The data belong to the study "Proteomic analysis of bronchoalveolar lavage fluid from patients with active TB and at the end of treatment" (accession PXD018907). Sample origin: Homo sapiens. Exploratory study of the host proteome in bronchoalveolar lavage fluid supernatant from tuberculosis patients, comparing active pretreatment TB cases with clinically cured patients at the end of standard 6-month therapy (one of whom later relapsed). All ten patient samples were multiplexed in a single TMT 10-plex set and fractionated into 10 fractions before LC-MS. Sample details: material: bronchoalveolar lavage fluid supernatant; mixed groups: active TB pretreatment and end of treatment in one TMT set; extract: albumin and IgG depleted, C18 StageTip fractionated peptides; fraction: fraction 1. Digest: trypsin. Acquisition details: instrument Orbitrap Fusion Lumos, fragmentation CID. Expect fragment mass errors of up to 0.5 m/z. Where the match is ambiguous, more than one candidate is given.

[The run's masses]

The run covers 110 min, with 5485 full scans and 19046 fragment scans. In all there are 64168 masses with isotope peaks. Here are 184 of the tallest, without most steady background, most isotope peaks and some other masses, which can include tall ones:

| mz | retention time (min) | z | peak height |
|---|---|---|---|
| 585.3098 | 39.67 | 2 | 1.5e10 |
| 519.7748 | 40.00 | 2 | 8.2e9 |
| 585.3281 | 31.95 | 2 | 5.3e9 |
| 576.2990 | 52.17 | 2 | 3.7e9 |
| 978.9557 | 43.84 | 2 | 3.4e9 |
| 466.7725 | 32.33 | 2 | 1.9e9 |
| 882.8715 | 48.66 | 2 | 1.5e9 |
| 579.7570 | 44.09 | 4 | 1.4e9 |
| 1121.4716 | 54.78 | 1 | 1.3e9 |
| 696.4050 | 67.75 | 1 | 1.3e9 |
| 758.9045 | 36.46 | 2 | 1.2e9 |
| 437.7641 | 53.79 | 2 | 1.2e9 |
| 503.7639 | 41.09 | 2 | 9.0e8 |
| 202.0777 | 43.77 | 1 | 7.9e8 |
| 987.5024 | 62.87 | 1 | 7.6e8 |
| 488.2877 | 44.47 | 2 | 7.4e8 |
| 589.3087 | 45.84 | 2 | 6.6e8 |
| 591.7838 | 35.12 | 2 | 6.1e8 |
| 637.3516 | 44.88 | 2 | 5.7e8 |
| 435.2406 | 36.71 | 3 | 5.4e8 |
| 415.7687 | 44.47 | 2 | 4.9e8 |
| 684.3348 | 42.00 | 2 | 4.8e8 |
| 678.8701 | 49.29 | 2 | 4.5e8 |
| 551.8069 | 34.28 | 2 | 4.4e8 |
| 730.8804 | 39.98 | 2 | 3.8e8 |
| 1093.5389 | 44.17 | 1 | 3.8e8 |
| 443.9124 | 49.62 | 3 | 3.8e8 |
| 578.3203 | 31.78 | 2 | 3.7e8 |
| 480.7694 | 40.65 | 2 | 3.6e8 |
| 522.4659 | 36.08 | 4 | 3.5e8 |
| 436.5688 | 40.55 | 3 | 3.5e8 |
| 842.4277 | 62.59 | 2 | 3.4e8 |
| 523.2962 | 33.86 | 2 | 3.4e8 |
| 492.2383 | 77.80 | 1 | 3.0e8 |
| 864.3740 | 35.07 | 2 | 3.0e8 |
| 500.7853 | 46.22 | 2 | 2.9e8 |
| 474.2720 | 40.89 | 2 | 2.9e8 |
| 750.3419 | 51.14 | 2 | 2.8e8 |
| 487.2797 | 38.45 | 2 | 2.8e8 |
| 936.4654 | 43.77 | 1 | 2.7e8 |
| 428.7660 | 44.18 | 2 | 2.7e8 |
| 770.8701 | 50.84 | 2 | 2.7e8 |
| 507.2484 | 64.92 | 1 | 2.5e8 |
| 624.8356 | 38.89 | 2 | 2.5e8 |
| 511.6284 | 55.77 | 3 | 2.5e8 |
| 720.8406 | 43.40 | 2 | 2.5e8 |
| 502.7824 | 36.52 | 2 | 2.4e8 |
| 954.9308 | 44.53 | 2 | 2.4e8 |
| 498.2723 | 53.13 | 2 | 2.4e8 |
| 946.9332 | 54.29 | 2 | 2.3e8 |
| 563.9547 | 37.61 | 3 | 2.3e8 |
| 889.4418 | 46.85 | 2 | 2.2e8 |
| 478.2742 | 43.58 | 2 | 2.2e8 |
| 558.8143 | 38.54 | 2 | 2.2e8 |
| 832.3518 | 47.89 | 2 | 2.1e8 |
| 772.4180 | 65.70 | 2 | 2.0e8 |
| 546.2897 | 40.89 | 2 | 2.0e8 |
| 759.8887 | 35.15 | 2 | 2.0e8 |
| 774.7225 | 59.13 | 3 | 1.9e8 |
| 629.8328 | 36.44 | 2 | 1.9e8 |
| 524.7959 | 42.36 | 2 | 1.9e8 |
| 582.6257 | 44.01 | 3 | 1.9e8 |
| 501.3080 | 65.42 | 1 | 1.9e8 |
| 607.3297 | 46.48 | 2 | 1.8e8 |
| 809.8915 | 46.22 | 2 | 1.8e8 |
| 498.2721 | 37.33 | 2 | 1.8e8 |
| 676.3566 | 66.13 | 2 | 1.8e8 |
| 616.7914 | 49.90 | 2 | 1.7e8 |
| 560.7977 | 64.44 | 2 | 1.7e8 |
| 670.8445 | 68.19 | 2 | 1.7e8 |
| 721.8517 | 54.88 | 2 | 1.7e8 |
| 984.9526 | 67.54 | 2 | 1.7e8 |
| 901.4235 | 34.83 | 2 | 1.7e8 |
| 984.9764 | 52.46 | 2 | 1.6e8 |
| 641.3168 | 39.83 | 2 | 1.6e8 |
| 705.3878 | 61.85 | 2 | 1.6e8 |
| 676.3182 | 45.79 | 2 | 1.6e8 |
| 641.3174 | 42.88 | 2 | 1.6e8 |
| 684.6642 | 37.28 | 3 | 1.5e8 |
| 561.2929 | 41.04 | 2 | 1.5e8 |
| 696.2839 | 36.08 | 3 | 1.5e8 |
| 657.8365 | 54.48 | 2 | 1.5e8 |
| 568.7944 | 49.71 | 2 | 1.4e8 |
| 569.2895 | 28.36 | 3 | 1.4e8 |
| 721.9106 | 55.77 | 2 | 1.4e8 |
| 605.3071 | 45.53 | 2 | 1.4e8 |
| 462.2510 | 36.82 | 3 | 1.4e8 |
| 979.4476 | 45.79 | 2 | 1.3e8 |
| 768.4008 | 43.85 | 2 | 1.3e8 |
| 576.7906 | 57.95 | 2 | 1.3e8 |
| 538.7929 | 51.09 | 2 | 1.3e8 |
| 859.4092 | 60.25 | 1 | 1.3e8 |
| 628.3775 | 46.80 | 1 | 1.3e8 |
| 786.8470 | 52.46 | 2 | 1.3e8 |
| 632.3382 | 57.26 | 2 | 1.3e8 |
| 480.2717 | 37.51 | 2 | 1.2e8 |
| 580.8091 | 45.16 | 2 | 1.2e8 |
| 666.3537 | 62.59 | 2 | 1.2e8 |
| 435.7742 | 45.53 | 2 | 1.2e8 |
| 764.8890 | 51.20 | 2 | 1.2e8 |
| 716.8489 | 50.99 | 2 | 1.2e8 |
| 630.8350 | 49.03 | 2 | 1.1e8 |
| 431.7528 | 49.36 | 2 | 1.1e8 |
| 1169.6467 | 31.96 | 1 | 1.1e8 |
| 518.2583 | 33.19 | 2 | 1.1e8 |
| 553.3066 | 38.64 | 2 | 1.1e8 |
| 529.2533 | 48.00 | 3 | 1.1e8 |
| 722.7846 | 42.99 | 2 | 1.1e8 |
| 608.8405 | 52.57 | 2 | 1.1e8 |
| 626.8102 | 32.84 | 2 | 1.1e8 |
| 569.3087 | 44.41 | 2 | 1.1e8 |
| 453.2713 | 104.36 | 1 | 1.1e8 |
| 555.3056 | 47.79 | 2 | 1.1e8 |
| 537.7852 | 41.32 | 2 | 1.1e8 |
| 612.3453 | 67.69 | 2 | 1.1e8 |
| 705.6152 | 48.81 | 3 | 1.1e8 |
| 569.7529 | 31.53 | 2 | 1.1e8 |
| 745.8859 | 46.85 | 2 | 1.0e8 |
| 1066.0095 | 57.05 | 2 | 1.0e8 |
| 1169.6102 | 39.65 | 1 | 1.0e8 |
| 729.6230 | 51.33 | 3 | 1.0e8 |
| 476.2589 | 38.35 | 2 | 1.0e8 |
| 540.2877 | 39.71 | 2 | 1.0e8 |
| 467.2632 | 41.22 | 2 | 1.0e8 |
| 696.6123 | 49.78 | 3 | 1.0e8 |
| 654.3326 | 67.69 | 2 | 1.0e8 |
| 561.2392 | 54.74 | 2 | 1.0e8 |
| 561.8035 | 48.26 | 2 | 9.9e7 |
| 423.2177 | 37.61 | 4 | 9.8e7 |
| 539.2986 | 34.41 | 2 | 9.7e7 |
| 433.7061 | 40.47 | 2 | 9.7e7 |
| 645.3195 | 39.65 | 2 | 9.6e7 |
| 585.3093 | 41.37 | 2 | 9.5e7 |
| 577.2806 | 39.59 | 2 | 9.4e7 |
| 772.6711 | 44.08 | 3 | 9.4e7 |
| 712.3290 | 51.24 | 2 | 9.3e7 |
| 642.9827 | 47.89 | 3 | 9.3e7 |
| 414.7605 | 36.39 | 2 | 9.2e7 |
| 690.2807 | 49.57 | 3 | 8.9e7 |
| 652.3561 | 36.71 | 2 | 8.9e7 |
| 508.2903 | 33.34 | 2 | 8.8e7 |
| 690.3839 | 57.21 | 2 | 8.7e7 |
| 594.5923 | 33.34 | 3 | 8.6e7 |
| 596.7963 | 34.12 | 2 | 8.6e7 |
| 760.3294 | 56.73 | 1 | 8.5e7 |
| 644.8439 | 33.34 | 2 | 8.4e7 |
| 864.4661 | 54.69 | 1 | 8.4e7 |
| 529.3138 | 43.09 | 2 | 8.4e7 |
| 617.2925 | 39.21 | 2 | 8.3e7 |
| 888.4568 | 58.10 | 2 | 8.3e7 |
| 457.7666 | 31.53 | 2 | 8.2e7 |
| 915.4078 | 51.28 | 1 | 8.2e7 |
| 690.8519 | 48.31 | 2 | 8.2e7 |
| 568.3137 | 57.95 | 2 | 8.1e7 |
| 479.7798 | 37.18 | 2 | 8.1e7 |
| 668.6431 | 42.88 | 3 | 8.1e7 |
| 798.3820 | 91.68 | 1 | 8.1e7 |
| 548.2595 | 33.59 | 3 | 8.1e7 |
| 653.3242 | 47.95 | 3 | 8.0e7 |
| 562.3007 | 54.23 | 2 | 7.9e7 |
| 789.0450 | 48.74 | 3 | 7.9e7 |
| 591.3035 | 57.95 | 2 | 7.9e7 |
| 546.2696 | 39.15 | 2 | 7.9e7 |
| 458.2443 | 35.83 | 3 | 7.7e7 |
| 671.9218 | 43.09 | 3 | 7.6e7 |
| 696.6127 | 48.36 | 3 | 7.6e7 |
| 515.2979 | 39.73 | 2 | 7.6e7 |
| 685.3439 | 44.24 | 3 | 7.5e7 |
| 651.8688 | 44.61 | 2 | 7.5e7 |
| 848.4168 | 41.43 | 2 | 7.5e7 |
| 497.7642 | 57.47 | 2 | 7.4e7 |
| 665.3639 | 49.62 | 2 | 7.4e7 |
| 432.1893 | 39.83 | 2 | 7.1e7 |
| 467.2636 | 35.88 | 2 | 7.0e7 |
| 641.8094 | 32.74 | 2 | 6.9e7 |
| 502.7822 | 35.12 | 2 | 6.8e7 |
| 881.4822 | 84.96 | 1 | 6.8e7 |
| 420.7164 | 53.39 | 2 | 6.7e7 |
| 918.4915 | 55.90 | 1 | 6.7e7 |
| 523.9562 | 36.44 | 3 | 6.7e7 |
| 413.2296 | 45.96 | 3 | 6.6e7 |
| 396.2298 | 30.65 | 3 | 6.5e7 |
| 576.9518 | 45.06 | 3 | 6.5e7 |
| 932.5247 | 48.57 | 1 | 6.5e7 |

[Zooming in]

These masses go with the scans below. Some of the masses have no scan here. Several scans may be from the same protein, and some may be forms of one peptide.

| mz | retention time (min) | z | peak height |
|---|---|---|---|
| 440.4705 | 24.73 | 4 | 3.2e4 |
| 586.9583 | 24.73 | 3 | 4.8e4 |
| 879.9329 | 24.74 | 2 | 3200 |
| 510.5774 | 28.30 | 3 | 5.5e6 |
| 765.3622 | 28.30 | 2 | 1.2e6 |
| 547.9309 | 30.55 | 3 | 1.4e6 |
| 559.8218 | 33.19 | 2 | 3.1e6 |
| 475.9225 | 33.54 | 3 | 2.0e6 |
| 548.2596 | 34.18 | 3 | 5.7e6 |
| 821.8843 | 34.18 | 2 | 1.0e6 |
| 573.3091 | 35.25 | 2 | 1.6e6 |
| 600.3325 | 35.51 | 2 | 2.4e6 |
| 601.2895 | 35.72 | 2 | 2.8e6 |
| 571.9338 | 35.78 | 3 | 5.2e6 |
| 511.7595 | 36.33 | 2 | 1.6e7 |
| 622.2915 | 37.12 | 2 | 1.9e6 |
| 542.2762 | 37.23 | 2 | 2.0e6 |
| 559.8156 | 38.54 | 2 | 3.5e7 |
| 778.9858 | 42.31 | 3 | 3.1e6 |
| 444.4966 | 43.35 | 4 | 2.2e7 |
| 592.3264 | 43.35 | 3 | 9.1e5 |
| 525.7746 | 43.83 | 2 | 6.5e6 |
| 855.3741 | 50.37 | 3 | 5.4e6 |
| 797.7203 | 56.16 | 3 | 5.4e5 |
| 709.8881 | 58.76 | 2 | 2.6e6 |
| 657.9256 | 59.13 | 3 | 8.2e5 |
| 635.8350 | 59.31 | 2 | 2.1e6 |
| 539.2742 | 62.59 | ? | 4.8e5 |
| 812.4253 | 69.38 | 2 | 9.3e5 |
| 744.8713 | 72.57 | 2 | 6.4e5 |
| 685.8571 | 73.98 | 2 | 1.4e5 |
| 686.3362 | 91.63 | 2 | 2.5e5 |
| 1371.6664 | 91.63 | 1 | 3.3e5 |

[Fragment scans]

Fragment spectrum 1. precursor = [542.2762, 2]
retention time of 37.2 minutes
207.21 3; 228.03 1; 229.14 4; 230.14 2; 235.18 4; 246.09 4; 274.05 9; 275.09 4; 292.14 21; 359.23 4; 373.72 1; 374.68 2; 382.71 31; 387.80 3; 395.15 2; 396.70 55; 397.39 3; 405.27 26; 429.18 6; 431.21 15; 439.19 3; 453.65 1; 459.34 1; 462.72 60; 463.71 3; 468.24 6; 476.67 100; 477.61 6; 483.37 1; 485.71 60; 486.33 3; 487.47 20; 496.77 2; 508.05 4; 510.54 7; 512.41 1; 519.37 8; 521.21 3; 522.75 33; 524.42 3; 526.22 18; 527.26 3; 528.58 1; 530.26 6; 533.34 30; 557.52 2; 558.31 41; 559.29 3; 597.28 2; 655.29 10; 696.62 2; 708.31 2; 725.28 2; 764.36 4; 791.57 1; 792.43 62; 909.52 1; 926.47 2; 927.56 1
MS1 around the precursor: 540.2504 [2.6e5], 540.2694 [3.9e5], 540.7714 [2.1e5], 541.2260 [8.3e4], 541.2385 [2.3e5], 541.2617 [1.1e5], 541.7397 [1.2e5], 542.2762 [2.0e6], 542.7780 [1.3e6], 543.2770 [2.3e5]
Match: [+229.1629]-EQAPHC[+57.0215]I
Reliability: 0.99
Could also be: none
Labelled peaks:
274.05	y_2-H2O
292.14	y_2
359.23	b_1
396.70	b_5++
429.18	y_3
476.67	b_6++
487.47	b_2
526.22	y_4
527.26	y_4 isotope
530.26	a_3
533.34	prec-H2O++
558.31	b_3
559.29	b_3 isotope
655.29	b_4
792.43	b_5

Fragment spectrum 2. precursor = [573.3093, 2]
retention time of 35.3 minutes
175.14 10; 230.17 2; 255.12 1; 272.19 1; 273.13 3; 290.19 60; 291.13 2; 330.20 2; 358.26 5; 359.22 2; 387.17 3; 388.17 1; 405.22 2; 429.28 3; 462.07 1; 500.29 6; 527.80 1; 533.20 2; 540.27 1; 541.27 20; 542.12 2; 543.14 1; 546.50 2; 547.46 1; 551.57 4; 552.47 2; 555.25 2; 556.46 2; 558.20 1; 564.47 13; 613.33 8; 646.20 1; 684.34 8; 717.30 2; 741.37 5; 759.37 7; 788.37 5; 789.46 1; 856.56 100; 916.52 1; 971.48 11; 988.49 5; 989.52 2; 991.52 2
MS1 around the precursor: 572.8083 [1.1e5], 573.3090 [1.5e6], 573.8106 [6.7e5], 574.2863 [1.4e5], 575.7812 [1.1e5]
Match: [+229.1629]-QAALAGN[+0.9840]DR
Reliability: 0.99
Could also be: none
Labelled peaks:
175.14	y_1
273.13	y_2-NH3
290.19	y_2
358.26	b_1
387.17	y_3-H2O
429.28	b_2
500.29	b_3
533.20	y_5
564.47	prec-H2O++
613.33	b_4
684.34	b_5
741.37	b_6
788.37	y_8
789.46	y_8 isotope
856.56	b_7
971.48	b_8

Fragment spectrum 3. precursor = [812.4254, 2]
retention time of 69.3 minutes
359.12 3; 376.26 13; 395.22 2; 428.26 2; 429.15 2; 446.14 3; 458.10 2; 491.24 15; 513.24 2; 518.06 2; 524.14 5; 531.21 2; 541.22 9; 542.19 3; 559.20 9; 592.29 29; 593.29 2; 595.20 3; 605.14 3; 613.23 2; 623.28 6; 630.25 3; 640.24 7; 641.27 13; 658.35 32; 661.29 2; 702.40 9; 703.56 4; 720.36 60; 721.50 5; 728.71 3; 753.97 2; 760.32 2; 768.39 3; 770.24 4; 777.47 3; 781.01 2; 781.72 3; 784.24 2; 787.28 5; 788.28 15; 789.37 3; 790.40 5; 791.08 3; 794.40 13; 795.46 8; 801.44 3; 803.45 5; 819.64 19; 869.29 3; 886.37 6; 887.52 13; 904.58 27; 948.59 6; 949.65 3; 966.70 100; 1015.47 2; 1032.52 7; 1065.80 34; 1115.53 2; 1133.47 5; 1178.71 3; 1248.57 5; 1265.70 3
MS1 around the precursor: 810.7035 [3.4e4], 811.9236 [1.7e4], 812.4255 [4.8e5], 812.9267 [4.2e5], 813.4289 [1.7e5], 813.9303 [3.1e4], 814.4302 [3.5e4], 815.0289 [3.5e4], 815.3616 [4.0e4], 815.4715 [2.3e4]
Match: NEDSLVFVQTDK[+229.1629]
Reliability: 0.99
Could also be: none
Labelled peaks:
359.12	b_3
376.26	y_1
428.26	b_4-H2O
446.14	b_4
491.24	y_2
531.21	a_5
541.22	b_5-H2O
559.20	b_5
592.29	y_3
593.29	y_3 isotope
640.24	b_6-H2O
641.27	b_6-NH3
658.35	b_6
702.40	y_4-H2O
703.56	y_4-H2O isotope
720.36	y_4
721.50	y_4 isotope
787.28	b_7-H2O
788.28	b_7-NH3
789.37	b_7-NH3 isotope
801.44	y_5-H2O
803.45	prec-H2O++
819.64	y_5
886.37	b_8-H2O
887.52	b_8-NH3
904.58	b_8
948.59	y_6-H2O
966.70	y_6
1015.47	b_9-NH3
1032.52	b_9
1065.80	y_7
1115.53	b_10-H2O
1133.47	b_10
1178.71	y_8
1248.57	b_11
1265.70	y_9

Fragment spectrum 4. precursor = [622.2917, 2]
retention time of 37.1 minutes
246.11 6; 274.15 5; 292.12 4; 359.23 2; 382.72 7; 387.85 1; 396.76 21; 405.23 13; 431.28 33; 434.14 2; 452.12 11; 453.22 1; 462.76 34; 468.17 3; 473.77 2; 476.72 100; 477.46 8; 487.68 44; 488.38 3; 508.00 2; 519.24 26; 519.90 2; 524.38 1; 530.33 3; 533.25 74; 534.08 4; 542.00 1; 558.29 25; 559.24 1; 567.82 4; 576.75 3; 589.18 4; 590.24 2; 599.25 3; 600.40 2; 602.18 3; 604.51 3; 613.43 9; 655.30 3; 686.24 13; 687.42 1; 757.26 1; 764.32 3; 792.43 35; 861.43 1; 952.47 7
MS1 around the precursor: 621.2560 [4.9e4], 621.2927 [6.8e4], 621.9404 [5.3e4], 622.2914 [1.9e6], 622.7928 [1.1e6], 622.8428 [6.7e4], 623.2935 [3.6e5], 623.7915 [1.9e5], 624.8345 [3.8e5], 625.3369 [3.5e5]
Relative to scan 1, this peptide measures about 160.03 Da heavier. The peaks in common include that scan's b_1, b_3, b_4, b_5, b_5++ and b_6++. Shifted by that mass: scan 1's y_2 to 452.12 (y_3 here), y_3 to 589.18 (y_4 here), y_4 to 686.24 (y_5 here).
Match: [+229.1629]-EQAPHC[+57.0215]IC[+57.0215]
Reliability: 0.99
Could also be: none
Labelled peaks:
274.15	y_2-H2O
292.12	y_2
359.23	b_1
396.76	b_5++
434.14	y_3-H2O
452.12	y_3
453.22	y_3 isotope
476.72	b_6++
530.33	a_3
533.25	b_7++
558.29	b_3
559.24	b_3 isotope
589.18	y_4
613.43	prec-H2O++
655.30	b_4
686.24	y_5
687.42	y_5 isotope
792.43	b_5
952.47	b_6

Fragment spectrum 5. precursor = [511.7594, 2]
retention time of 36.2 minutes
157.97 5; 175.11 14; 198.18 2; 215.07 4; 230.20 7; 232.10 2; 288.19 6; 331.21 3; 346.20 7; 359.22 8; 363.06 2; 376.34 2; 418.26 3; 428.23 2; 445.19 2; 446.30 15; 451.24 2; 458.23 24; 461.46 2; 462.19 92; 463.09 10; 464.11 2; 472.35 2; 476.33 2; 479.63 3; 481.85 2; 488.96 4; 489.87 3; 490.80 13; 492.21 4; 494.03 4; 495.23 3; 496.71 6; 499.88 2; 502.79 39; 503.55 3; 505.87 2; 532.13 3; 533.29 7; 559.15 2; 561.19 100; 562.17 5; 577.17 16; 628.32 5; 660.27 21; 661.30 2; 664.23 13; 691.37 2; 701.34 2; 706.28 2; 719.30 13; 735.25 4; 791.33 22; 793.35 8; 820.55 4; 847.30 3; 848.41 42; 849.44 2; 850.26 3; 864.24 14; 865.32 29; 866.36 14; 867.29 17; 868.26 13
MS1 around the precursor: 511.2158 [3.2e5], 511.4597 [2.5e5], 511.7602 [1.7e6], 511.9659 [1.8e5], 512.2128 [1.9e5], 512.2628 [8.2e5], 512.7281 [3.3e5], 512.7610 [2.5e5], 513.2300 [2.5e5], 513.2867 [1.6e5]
Match: [+229.1629]-ESDVMGR
Reliability: 0.99
Could also be: none
Labelled peaks:
157.97	y_1-NH3
175.11	y_1
215.07	y_2-NH3
232.10	y_2
331.21	a_1
346.20	y_3-NH3
359.22	b_1
363.06	y_3
418.26	a_2
428.23	b_2-H2O
445.19	y_4-NH3
446.30	b_2
462.19	y_4
463.09	y_4 isotope
502.79	prec-H2O++
533.29	a_3
561.19	b_3
562.17	b_3 isotope
577.17	y_5
660.27	b_4
661.30	b_4 isotope
664.23	y_6
791.33	b_5
848.41	b_6
849.44	b_6 isotope

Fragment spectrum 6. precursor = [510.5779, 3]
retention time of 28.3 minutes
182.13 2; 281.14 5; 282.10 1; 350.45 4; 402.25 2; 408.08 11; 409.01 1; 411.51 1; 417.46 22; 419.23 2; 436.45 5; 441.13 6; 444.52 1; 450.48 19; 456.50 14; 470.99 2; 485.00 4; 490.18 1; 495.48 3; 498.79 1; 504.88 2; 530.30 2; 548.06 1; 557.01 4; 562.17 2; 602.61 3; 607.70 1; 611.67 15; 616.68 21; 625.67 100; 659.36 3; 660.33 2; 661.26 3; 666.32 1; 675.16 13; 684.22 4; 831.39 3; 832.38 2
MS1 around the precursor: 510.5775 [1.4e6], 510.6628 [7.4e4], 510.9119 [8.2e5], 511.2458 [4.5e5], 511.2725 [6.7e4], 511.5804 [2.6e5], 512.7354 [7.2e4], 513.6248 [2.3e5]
Match: [+229.1629]-TAQEGDHGSHVY
Reliability: 0.99
Could also be: none
Labelled peaks:
281.14	y_2
350.45	y_6++
402.25	b_2
408.08	y_7++
417.46	b_10+++
436.45	y_8++
450.48	b_11+++
485.00	b_7++
557.01	b_9++
616.68	b_10-H2O++ or b_10-NH3++
625.67	b_10++
659.36	b_4
660.33	b_4 isotope
675.16	b_11++
831.39	b_6
832.38	b_6 isotope

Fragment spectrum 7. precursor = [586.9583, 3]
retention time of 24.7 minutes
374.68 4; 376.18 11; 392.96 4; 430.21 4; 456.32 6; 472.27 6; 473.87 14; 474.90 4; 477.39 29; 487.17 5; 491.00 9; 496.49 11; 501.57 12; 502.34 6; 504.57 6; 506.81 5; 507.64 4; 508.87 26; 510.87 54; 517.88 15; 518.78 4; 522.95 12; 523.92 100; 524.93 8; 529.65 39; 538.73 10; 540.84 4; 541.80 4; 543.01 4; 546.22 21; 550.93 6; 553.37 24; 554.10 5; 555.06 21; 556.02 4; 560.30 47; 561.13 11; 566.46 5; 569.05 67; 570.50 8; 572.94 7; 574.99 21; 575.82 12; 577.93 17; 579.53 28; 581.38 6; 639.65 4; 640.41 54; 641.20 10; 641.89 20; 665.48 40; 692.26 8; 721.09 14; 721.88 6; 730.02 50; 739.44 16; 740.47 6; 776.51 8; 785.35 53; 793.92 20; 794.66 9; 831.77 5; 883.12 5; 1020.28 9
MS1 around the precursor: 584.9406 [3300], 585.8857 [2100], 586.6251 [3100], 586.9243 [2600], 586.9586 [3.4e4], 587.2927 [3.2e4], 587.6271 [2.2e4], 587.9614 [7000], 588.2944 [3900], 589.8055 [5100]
Match: TAQEGDHGSHVYTK[+229.1629]
Reliability: 0.99
Could also be: none
Labelled peaks:
376.18	y_1
430.21	b_4
477.39	y_2
510.87	y_7++ or b_10++
529.65	y_12+++
560.30	b_11++
570.50	y_8-H2O++
579.53	y_8++
640.41	y_3
641.89	b_12++
665.48	y_10++
692.26	b_13++
730.02	y_11++
739.44	y_4 or b_7
793.92	y_12++

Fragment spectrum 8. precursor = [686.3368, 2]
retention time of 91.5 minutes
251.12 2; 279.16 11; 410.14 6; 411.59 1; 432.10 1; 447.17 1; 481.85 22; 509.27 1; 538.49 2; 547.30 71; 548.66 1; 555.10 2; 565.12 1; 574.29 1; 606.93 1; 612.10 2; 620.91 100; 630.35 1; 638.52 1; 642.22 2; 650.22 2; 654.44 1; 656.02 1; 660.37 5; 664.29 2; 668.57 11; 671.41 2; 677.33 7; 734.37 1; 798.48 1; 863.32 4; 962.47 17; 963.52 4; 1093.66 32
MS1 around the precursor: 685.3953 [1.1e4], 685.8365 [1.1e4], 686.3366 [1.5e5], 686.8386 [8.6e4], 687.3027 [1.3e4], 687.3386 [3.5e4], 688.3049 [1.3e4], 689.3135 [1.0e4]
Match: [+229.1629]-SSSNEEVMFL
Reliability: 0.90
Could also be: none
Labelled peaks:
279.16	y_2
410.14	y_3
677.33	prec-H2O++
962.47	b_7
963.52	b_7 isotope
1093.66	b_8

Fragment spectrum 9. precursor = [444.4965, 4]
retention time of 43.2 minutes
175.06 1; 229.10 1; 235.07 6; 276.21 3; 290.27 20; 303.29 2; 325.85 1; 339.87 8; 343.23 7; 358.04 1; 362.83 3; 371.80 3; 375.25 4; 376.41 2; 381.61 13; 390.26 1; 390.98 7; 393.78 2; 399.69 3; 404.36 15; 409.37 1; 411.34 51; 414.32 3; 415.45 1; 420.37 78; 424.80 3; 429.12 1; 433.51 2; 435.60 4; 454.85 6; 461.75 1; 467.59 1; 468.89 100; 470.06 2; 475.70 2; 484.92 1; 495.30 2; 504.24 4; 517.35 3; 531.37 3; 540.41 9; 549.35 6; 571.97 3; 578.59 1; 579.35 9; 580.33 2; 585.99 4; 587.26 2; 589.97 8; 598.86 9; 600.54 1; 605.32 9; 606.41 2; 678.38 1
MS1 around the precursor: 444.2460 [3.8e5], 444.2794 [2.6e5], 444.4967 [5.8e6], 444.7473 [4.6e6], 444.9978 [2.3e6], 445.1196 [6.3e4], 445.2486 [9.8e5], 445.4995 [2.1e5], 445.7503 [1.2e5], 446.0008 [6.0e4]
Match: [+229.1629]-LVHVEEPHTETVR
Reliability: 0.99
Could also be: none
Labelled peaks:
290.27	b_3++
343.23	b_1
371.80	y_6++
375.25	y_3
404.36	b_5++
411.34	y_7-H2O++
414.32	a_2
420.37	y_7++
468.89	b_6++
504.24	y_4
517.35	b_7++
540.41	y_9-H2O++
549.35	y_9++
579.35	b_3
580.33	b_3 isotope
585.99	b_8++
587.26	y_5-H2O
598.86	y_10++
605.32	y_5
606.41	y_5 isotope

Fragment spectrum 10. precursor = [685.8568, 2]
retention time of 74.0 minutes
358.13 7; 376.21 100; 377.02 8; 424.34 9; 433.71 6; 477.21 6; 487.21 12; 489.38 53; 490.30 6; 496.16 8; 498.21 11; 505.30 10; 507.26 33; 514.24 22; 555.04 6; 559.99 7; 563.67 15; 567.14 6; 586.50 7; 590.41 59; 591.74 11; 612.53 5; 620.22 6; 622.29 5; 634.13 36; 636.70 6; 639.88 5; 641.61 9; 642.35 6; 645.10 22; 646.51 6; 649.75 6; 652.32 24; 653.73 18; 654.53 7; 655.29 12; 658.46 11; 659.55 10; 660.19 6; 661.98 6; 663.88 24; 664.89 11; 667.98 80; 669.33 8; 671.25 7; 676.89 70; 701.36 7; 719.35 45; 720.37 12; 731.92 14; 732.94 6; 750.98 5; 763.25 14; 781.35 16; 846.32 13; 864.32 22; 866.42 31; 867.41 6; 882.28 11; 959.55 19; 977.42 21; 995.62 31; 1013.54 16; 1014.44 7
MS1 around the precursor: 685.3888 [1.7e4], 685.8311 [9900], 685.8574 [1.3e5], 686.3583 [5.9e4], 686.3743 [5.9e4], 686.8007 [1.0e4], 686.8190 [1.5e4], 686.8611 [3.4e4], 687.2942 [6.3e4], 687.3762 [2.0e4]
Match: EDIFM[+15.9949]ETLK[+229.1629]
Reliability: 0.99
Could also be: none
Labelled peaks:
358.13	b_3
376.21	y_1
377.02	y_1 isotope
433.71	y_5++
477.21	a_4
487.21	b_4-H2O
489.38	y_2
490.30	y_2 isotope
505.30	b_4
507.26	y_6++
590.41	y_3
652.32	b_5
676.89	prec-H2O++
701.36	y_4-H2O
719.35	y_4
720.37	y_4 isotope
763.25	b_6-H2O
781.35	b_6
864.32	b_7-H2O
866.42	y_5
867.41	y_5 isotope
882.28	b_7
977.42	b_8-H2O
1013.54	y_6
1014.44	y_6 isotope

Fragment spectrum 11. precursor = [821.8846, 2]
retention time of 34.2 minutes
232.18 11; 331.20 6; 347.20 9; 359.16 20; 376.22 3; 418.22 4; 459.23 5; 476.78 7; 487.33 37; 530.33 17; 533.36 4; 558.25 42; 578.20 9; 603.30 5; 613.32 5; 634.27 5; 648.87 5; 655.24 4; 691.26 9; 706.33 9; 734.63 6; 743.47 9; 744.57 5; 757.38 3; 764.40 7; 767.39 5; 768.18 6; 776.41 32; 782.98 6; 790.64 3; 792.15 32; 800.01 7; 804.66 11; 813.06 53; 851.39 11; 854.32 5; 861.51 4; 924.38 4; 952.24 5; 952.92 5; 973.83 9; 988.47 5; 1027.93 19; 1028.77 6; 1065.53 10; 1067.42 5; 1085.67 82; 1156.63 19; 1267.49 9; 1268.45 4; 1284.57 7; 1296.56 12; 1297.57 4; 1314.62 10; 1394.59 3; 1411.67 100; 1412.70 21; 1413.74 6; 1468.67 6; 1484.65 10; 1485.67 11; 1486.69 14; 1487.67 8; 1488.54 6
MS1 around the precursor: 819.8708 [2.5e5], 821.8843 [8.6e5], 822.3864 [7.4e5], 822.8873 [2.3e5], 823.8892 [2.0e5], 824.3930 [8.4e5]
Relative to scan 4, this peptide measures about 399.19 Da heavier. The peaks in common include that scan's b_1, b_3, b_4 and b_5. Moved by the same mass: scan 4's y_2 to 691.26 (y_6 here), y_3 to 851.39 (y_7 here), y_4 to 988.47 (y_8 here), y_5 to 1085.67 (y_9 here).
Match: [+229.1629]-EQAPHC[+57.0215]IC[+57.0215]AN[+0.9840]GR
Reliability: 0.99
Could also be: none
Labelled peaks:
232.18	y_2
331.20	a_1
347.20	y_3
359.16	b_1
418.22	y_4
459.23	a_2
487.33	b_2
530.33	a_3
558.25	b_3
578.20	y_5
655.24	b_4
691.26	y_6
706.33	b_10++
764.40	a_5
792.15	b_5
813.06	prec-H2O++
851.39	y_7
988.47	y_8
1065.53	b_7
1067.42	y_9-H2O
1085.67	y_9
1156.63	y_10
1267.49	y_11-NH3
1268.45	y_11-NH3 isotope
1284.57	y_11
1296.56	b_9
1297.57	b_9 isotope
1394.59	b_10-NH3
1411.67	b_10
1412.70	b_10 isotope
1468.67	b_11

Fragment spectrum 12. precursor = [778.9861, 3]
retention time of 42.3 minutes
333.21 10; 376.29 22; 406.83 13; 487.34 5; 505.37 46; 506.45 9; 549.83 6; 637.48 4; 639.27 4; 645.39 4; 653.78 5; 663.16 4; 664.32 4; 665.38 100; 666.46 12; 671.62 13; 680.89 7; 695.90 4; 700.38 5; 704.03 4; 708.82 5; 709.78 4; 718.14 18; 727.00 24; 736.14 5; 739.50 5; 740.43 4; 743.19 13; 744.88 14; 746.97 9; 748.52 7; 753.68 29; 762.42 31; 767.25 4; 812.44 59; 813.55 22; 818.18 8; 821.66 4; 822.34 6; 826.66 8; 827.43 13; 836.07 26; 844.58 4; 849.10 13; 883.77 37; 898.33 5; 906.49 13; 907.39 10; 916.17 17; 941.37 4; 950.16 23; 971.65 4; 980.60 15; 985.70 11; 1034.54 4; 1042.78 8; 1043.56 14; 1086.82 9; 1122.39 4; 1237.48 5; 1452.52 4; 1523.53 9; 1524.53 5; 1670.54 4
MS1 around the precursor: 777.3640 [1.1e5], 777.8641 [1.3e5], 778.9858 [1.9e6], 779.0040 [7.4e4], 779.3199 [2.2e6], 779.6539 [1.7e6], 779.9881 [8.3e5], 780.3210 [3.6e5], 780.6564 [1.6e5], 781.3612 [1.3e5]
Match: YSDASDC[+57.0215]HGEDSQAFC[+57.0215]EK[+229.1629]
Reliability: 0.99
Could also be: none
Labelled peaks:
333.21	y_3++
376.29	y_1
406.83	y_4++
487.34	y_2-H2O
505.37	y_2
506.45	y_2 isotope
549.83	y_7++
639.27	b_6
653.78	b_12-H2O++
665.38	y_3
666.46	y_3 isotope
671.62	y_9++
700.38	y_10++
727.00	b_13++
753.68	b_14-H2O++ or b_14-NH3++
762.42	b_14++
812.44	y_4
813.55	y_4 isotope
836.07	b_15++
849.10	y_12++
906.49	y_13++
916.17	b_16++
950.16	y_14++
980.60	b_17++
985.70	y_15++
1042.78	y_16++
1086.82	y_17++
1122.39	b_10
1237.48	b_11
1452.52	b_13
1523.53	b_14
1524.53	b_14 isotope
1670.54	b_15

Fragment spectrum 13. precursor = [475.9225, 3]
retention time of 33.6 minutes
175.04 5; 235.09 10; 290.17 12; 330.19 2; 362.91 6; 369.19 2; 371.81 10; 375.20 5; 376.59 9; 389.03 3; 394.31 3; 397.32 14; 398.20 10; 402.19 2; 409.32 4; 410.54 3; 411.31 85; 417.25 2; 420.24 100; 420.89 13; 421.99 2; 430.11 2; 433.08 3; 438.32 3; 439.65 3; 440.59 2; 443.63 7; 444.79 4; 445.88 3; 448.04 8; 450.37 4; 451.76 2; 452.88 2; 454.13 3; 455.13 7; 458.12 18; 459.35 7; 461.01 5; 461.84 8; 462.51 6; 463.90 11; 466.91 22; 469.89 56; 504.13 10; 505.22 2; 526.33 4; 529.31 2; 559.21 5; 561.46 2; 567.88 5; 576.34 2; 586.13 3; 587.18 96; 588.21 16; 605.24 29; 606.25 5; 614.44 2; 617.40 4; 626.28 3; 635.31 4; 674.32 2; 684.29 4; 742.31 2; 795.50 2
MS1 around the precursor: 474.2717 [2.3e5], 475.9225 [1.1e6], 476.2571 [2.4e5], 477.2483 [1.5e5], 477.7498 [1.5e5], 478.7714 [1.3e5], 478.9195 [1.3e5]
Against scan 9, this peptide measures about 349.21 Da lighter. Recurring here: scan 9's y_3, y_4, y_5, y_6++ and y_7++. Shifted by that mass, divided by the ion's charge: that scan's b_8++ to 411.31 (b_5++ here).
Match: [+229.1629]-VEEPHTETVR
Reliability: 0.99
Could also be: none
Labelled peaks:
175.04	y_1
371.81	y_6++
375.20	y_3
411.31	b_5++
420.24	y_7++
458.12	b_2
469.89	prec-H2O+++
504.13	y_4
505.22	y_4 isotope
559.21	a_3
587.18	b_3
588.21	b_3 isotope
605.24	y_5
606.25	y_5 isotope
626.28	b_9++
684.29	b_4
742.31	y_6

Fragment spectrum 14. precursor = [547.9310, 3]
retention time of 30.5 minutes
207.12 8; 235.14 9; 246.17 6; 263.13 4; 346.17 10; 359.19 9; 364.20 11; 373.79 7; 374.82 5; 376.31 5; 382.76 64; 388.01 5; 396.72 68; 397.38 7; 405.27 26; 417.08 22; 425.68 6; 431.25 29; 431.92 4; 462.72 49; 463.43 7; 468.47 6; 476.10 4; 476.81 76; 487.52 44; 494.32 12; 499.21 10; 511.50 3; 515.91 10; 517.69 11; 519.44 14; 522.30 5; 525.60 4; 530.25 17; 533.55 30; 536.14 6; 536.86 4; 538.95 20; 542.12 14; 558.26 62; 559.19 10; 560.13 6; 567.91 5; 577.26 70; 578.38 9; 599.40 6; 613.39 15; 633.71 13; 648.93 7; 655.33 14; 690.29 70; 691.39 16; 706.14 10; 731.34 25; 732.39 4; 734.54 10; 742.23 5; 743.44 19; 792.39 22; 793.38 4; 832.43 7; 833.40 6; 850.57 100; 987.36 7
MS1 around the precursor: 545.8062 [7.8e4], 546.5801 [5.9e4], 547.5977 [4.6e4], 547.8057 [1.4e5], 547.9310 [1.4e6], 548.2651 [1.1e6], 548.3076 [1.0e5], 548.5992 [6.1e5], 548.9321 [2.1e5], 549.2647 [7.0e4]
Compared with scan 11, this peptide measures about 0.98 Da lighter. The peaks in common include scan 11's b_1, b_3, b_4, b_5 and b_10++.
Match: [+229.1629]-EQAPHC[+57.0215]IC[+57.0215]ANGR
Reliability: 0.99
Could also be: none
Labelled peaks:
346.17	y_3
359.19	b_1
396.72	b_5++
425.68	y_7++
476.81	b_6++
494.32	y_8++
530.25	a_3
533.55	b_7++
542.12	prec-H2O+++
558.26	b_3
577.26	y_5
613.39	b_8++
648.93	b_9++
655.33	b_4
690.29	y_6
691.39	y_6 isotope
706.14	b_10++
734.54	b_11++
792.39	b_5
793.38	b_5 isotope
987.36	y_8

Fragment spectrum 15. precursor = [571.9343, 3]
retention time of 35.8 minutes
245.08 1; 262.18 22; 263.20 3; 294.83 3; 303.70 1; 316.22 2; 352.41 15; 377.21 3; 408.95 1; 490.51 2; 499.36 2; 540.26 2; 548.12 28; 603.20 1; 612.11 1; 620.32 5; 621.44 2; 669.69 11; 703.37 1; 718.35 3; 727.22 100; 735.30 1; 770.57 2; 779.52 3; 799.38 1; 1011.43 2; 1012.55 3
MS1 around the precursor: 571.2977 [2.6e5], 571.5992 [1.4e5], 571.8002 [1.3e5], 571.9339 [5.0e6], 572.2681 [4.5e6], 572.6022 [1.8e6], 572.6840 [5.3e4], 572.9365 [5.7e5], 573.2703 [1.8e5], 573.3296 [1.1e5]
Match: [+229.1629]-SRDDLYDQDDSR
Reliability: 0.99
Could also be: none
Labelled peaks:
262.18	y_2
294.83	b_3++
352.41	b_4++
377.21	y_3
490.51	b_6++
548.12	b_7++
620.32	y_5
669.69	b_9++
703.37	b_4
727.22	b_10++
735.30	y_6
1011.43	y_8

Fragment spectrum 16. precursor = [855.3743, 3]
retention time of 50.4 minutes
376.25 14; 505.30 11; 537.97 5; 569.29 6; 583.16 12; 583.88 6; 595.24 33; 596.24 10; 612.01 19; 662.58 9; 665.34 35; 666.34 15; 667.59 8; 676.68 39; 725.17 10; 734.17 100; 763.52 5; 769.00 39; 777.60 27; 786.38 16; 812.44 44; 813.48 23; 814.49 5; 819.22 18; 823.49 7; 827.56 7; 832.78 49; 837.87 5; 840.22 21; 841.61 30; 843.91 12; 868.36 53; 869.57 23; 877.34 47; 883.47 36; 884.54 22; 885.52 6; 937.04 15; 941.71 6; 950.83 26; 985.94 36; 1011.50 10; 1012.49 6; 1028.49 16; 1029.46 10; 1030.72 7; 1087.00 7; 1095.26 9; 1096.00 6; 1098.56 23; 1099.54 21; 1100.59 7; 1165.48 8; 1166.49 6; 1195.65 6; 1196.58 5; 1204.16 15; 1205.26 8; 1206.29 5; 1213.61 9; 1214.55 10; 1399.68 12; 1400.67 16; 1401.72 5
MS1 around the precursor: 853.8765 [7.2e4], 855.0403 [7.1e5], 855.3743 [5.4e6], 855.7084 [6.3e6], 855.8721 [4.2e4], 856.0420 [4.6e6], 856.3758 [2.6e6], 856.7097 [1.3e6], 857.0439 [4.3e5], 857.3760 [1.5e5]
Relative to scan 12, the neutral mass is about 229.16 Da heavier. Shared peaks include that scan's y_1, y_2, y_3 and y_4. Shifted by that mass, divided by the ion's charge: that scan's b_6 to 868.36, b_13++ to 841.61, b_14++ to 877.34, b_15++ to 950.83, b_17++ to 1095.26.
Match: [+229.1629]-YSDASDC[+57.0215]HGEDSQAFC[+57.0215]EK[+229.1629]
Reliability: 0.99
Could also be: none
Labelled peaks:
376.25	y_1
505.30	y_2
583.16	b_8++
595.24	b_3
596.24	b_3 isotope
612.01	b_9++
665.34	y_3
676.68	b_10++
734.17	b_11++
769.00	y_11++
777.60	b_12++
812.44	y_4
813.48	y_4 isotope
841.61	b_13++
868.36	b_6
877.34	b_14++
883.47	y_5
884.54	y_5 isotope
950.83	b_15++
1011.50	y_6
1012.49	y_6 isotope
1028.49	b_7
1029.46	b_7 isotope
1095.26	b_17++
1098.56	y_7
1165.48	b_8
1166.49	b_8 isotope
1195.65	y_8-H2O
1213.61	y_8
1399.68	y_10

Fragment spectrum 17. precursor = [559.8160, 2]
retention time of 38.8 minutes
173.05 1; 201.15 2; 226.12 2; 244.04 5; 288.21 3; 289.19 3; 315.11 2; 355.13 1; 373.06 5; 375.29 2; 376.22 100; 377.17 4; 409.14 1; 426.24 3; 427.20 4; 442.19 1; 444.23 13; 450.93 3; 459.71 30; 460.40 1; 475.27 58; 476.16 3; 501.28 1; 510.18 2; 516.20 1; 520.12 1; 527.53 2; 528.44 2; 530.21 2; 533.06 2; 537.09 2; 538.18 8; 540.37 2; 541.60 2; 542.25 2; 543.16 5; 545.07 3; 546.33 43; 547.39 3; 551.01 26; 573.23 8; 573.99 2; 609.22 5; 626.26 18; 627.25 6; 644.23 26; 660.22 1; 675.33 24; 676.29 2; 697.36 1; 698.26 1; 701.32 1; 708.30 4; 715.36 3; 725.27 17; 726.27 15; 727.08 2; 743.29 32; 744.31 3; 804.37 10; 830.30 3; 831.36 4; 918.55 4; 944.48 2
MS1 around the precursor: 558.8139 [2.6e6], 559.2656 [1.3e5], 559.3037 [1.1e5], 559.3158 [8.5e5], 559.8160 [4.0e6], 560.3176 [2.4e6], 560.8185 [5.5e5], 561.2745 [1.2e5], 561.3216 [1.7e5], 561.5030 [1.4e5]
Match: SLNEEAVK[+229.1629]
Reliability: 0.99
Could also be: none
Labelled peaks:
315.11	b_3
376.22	y_1
377.17	y_1 isotope
426.24	b_4-H2O
427.20	b_4-NH3
444.23	b_4
459.71	y_6++
475.27	y_2
476.16	y_2 isotope
546.33	y_3
547.39	y_3 isotope
551.01	prec-H2O++
573.23	b_5
626.26	b_6-H2O
644.23	b_6
675.33	y_4
676.29	y_4 isotope
715.36	a_7
725.27	b_7-H2O
743.29	b_7
744.31	b_7 isotope
804.37	y_5
918.55	y_6

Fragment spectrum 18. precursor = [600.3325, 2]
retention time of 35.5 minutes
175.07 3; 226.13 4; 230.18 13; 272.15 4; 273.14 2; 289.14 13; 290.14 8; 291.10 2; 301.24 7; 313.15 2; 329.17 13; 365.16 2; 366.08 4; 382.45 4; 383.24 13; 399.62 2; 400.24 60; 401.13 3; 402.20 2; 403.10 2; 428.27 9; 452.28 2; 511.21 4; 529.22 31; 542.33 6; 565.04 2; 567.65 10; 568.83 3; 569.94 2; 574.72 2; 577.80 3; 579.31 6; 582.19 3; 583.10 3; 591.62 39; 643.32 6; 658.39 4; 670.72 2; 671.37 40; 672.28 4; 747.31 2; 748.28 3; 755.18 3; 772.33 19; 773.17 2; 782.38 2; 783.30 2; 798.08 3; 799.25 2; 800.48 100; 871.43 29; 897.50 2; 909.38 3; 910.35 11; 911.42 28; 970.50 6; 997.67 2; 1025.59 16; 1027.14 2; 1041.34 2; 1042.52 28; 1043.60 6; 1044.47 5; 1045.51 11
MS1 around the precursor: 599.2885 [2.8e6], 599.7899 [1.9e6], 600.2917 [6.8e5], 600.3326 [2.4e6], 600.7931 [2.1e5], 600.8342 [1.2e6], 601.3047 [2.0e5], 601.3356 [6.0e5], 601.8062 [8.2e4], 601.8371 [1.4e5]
Match: [+229.1629]-VVNEEPQR
Reliability: 0.99
Could also be: none
Labelled peaks:
175.07	y_1
301.24	a_1
329.17	b_1
383.24	y_3-NH3
400.24	y_3
401.13	y_3 isotope
428.27	b_2
511.21	y_4-H2O
529.22	y_4
542.33	b_3
591.62	prec-H2O++
658.39	y_5
671.37	b_4
672.28	b_4 isotope
772.33	y_6
773.17	y_6 isotope
782.38	b_5-H2O
783.30	b_5-NH3
800.48	b_5
871.43	y_7
897.50	b_6
1025.59	b_7

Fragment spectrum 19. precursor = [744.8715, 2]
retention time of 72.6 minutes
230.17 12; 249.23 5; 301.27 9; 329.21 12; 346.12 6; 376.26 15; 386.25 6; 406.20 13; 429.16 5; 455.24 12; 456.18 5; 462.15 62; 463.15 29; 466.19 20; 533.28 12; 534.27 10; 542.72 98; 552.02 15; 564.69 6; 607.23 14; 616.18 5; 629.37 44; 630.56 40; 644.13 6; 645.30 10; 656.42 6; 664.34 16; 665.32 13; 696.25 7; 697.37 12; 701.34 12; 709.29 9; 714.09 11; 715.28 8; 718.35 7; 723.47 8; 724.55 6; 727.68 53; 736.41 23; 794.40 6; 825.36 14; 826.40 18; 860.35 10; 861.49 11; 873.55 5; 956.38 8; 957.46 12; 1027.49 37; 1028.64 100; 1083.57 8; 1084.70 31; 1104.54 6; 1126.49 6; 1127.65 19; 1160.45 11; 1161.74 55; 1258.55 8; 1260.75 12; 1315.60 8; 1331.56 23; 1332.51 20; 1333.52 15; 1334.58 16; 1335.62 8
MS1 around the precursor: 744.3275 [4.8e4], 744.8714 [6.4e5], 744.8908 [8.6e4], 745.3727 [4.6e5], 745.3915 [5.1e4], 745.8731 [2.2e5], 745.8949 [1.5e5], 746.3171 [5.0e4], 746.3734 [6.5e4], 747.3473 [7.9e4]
Relative to scan 5, this peptide measures about 466.22 Da heavier. Recurring here: scan 5's y_4 and y_6. Moved by the same mass: that scan's b_1 to 825.36 (b_5 here), b_3 to 1027.49 (b_7 here), b_4 to 1126.49 (b_8 here).
Match: [+229.1629]-VGFYESDVMGR
Reliability: 0.99
Could also be: none
Labelled peaks:
301.27	a_1
329.21	b_1
346.12	y_3-NH3
386.25	b_2
462.15	y_4
533.28	b_3
664.34	y_6
696.25	b_4
825.36	b_5
956.38	y_8
1027.49	b_7
1126.49	b_8
1160.45	y_10

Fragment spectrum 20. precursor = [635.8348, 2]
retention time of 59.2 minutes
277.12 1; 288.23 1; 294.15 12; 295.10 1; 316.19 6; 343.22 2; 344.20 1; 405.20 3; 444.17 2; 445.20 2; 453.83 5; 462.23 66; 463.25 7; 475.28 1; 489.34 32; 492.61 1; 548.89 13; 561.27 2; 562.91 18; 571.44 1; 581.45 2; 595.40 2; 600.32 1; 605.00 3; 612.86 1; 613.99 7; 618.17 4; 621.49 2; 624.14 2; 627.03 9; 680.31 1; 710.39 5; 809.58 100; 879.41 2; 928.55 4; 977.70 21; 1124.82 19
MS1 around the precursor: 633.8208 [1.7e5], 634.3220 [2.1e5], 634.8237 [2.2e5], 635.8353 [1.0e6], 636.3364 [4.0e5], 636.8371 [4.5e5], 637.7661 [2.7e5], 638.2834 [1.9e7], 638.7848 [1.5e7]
Match: [+229.1629]-HVEDVPAFQ
Reliability: 0.99
Could also be: none
Labelled peaks:
294.15	y_2
405.20	b_5++
453.83	b_6++
462.23	y_4
463.25	y_4 isotope
489.34	b_7++
561.27	y_5
562.91	b_8++
595.40	b_3
627.03	prec-H2O++
710.39	b_4
809.58	b_5
977.70	b_7
1124.82	b_8

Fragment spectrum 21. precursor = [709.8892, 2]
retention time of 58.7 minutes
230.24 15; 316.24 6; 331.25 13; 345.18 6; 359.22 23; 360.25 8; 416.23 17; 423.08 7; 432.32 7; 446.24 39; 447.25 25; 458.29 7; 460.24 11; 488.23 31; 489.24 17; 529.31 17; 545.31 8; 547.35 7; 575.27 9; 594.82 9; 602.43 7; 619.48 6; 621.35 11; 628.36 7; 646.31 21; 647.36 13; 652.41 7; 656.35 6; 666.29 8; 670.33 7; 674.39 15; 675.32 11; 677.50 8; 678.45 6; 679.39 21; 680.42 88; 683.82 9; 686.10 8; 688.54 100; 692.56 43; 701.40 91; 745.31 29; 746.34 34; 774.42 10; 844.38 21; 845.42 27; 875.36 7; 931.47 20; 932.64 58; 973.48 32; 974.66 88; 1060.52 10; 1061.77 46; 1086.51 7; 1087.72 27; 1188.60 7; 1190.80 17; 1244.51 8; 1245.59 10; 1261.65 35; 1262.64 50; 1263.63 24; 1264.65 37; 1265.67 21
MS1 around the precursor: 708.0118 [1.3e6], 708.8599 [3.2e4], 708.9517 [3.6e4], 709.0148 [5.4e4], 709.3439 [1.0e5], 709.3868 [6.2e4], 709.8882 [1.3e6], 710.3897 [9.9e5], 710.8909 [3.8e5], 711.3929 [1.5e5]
Match: [+229.1629]-EEGTVVELTGR
Reliability: 0.99
Could also be: none
Labelled peaks:
316.24	y_3-NH3
331.25	a_1
359.22	b_1
360.25	b_1 isotope
446.24	y_4
460.24	a_2
488.23	b_2
545.31	b_3
575.27	y_5
628.36	b_4-H2O
646.31	b_4
656.35	y_6-H2O
674.39	y_6
745.31	b_5
844.38	b_6
931.47	y_9
973.48	b_7
1060.52	y_10
1086.51	b_8
1244.51	b_10

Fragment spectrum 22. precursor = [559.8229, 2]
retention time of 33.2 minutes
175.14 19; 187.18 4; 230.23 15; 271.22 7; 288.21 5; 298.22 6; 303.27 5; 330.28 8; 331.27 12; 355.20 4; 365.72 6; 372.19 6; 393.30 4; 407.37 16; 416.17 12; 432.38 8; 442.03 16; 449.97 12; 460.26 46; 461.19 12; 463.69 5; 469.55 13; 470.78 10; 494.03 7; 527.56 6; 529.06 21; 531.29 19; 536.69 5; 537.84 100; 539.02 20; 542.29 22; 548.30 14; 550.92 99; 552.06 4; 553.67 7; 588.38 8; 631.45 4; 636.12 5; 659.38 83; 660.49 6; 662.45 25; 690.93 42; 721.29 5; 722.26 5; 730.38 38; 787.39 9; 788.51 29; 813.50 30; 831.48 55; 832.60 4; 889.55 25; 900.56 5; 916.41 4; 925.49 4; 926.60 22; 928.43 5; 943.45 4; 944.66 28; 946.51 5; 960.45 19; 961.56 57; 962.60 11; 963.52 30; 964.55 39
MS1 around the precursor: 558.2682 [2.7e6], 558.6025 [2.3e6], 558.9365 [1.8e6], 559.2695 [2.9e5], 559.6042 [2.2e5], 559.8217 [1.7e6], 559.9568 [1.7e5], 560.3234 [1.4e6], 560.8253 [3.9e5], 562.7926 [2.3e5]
Match: [+229.1629]-TEAQATIR
Reliability: 0.99
Could also be: none
Labelled peaks:
175.14	y_1
271.22	y_2-NH3
288.21	y_2
303.27	a_1
330.28	y_6++
331.27	b_1
372.19	y_3-NH3
432.38	a_2
460.26	y_4 or b_2
531.29	b_3
550.92	prec-H2O++
588.38	y_5
631.45	a_4
659.38	y_6
660.49	y_6 isotope
730.38	b_5
788.51	y_7
813.50	b_6-H2O
831.48	b_6
832.60	b_6 isotope
926.60	b_7-H2O
944.66	b_7

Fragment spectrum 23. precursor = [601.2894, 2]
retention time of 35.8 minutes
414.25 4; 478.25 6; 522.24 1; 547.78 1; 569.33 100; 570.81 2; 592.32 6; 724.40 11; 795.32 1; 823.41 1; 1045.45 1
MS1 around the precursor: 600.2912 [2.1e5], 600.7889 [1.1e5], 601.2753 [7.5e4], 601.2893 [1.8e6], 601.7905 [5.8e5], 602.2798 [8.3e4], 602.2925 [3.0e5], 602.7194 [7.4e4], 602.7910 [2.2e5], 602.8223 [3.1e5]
Match: [+229.1629]-YESDVM[+15.9949]GR
Reliability: 0.90
Could also be: none
Labelled peaks:
478.25	y_4
522.24	b_2
724.40	b_4
823.41	b_5

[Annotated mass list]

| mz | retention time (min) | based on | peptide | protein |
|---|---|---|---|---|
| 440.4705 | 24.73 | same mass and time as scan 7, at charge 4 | TAQEGDHGSHVYTK[+229.1629] | A2M |
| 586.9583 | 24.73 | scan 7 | TAQEGDHGSHVYTK[+229.1629] | A2M |
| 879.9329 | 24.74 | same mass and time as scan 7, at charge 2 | TAQEGDHGSHVYTK[+229.1629] | A2M |
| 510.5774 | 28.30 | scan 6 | [+229.1629]-TAQEGDHGSHVY | A2M |
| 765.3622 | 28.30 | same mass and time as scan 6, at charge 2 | [+229.1629]-TAQEGDHGSHVY | A2M |
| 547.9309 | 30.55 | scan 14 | [+229.1629]-EQAPHC[+57.0215]IC[+57.0215]ANGR | A2M |
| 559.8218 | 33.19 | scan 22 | [+229.1629]-TEAQATIR | BPIFB1 |
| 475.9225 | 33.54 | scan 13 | [+229.1629]-VEEPHTETVR | A2M |
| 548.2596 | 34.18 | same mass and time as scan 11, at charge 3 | [+229.1629]-EQAPHC[+57.0215]IC[+57.0215]AN[+0.9840]GR | A2M |
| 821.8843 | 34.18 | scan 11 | [+229.1629]-EQAPHC[+57.0215]IC[+57.0215]AN[+0.9840]GR | A2M |
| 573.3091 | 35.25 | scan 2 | [+229.1629]-QAALAGN[+0.9840]DR | GOLM1 |
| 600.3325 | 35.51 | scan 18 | [+229.1629]-VVNEEPQR | GOLM1 |
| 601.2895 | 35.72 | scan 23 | [+229.1629]-YESDVM[+15.9949]GR | A2M |
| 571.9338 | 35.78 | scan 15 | [+229.1629]-SRDDLYDQDDSR | LSR |
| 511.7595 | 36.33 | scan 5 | [+229.1629]-ESDVMGR | A2M |
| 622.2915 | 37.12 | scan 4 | [+229.1629]-EQAPHC[+57.0215]IC[+57.0215] | A2M |
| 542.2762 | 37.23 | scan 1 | [+229.1629]-EQAPHC[+57.0215]I | A2M |
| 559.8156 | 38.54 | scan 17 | SLNEEAVK[+229.1629] | A2M |
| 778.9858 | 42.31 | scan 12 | YSDASDC[+57.0215]HGEDSQAFC[+57.0215]EK[+229.1629] | A2M |
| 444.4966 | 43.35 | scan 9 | [+229.1629]-LVHVEEPHTETVR | A2M |
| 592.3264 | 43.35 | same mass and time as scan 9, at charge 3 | [+229.1629]-LVHVEEPHTETVR | A2M |
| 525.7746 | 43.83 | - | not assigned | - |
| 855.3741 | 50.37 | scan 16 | [+229.1629]-YSDASDC[+57.0215]HGEDSQAFC[+57.0215]EK[+229.1629] | A2M |
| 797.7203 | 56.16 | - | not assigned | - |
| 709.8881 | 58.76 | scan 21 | [+229.1629]-EEGTVVELTGR | A2M |
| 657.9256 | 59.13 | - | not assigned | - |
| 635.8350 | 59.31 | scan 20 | [+229.1629]-HVEDVPAFQ | AZGP1 |
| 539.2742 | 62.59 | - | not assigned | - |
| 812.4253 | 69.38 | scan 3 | NEDSLVFVQTDK[+229.1629] | A2M |
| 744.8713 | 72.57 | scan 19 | [+229.1629]-VGFYESDVMGR | A2M |
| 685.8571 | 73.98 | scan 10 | EDIFM[+15.9949]ETLK[+229.1629] | AZGP1 |
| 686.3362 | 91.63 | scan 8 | [+229.1629]-SSSNEEVMFL | A2M |
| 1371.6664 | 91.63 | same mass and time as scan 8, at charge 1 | [+229.1629]-SSSNEEVMFL | A2M |

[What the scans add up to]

- Scans 1, 3, 4, 5, 6, 7, 8, 9, 11, 12, 13, 14, 16, 17, 19, 21 and 23: 15 peptides of Alpha-2-macroglobulin (A2M, P01023). These scans cover residues 94-103, 124-135, 272-289, 328-338, 705-715, 720-732, 842-853, 1134-1147 and 1169-1176 of its 1474 residues.
- Scans 2 and 18: 2 peptides of Golgi membrane protein 1 (GOLM1, Q8NBJ4). These scans cover residues 260-267 and 365-373 of its 401 residues.
- Scans 10 and 20: 2 peptides of Zinc-alpha-2-glycoprotein (AZGP1, P25311). These scans cover residues 40-48 and 94-102 of its 298 residues.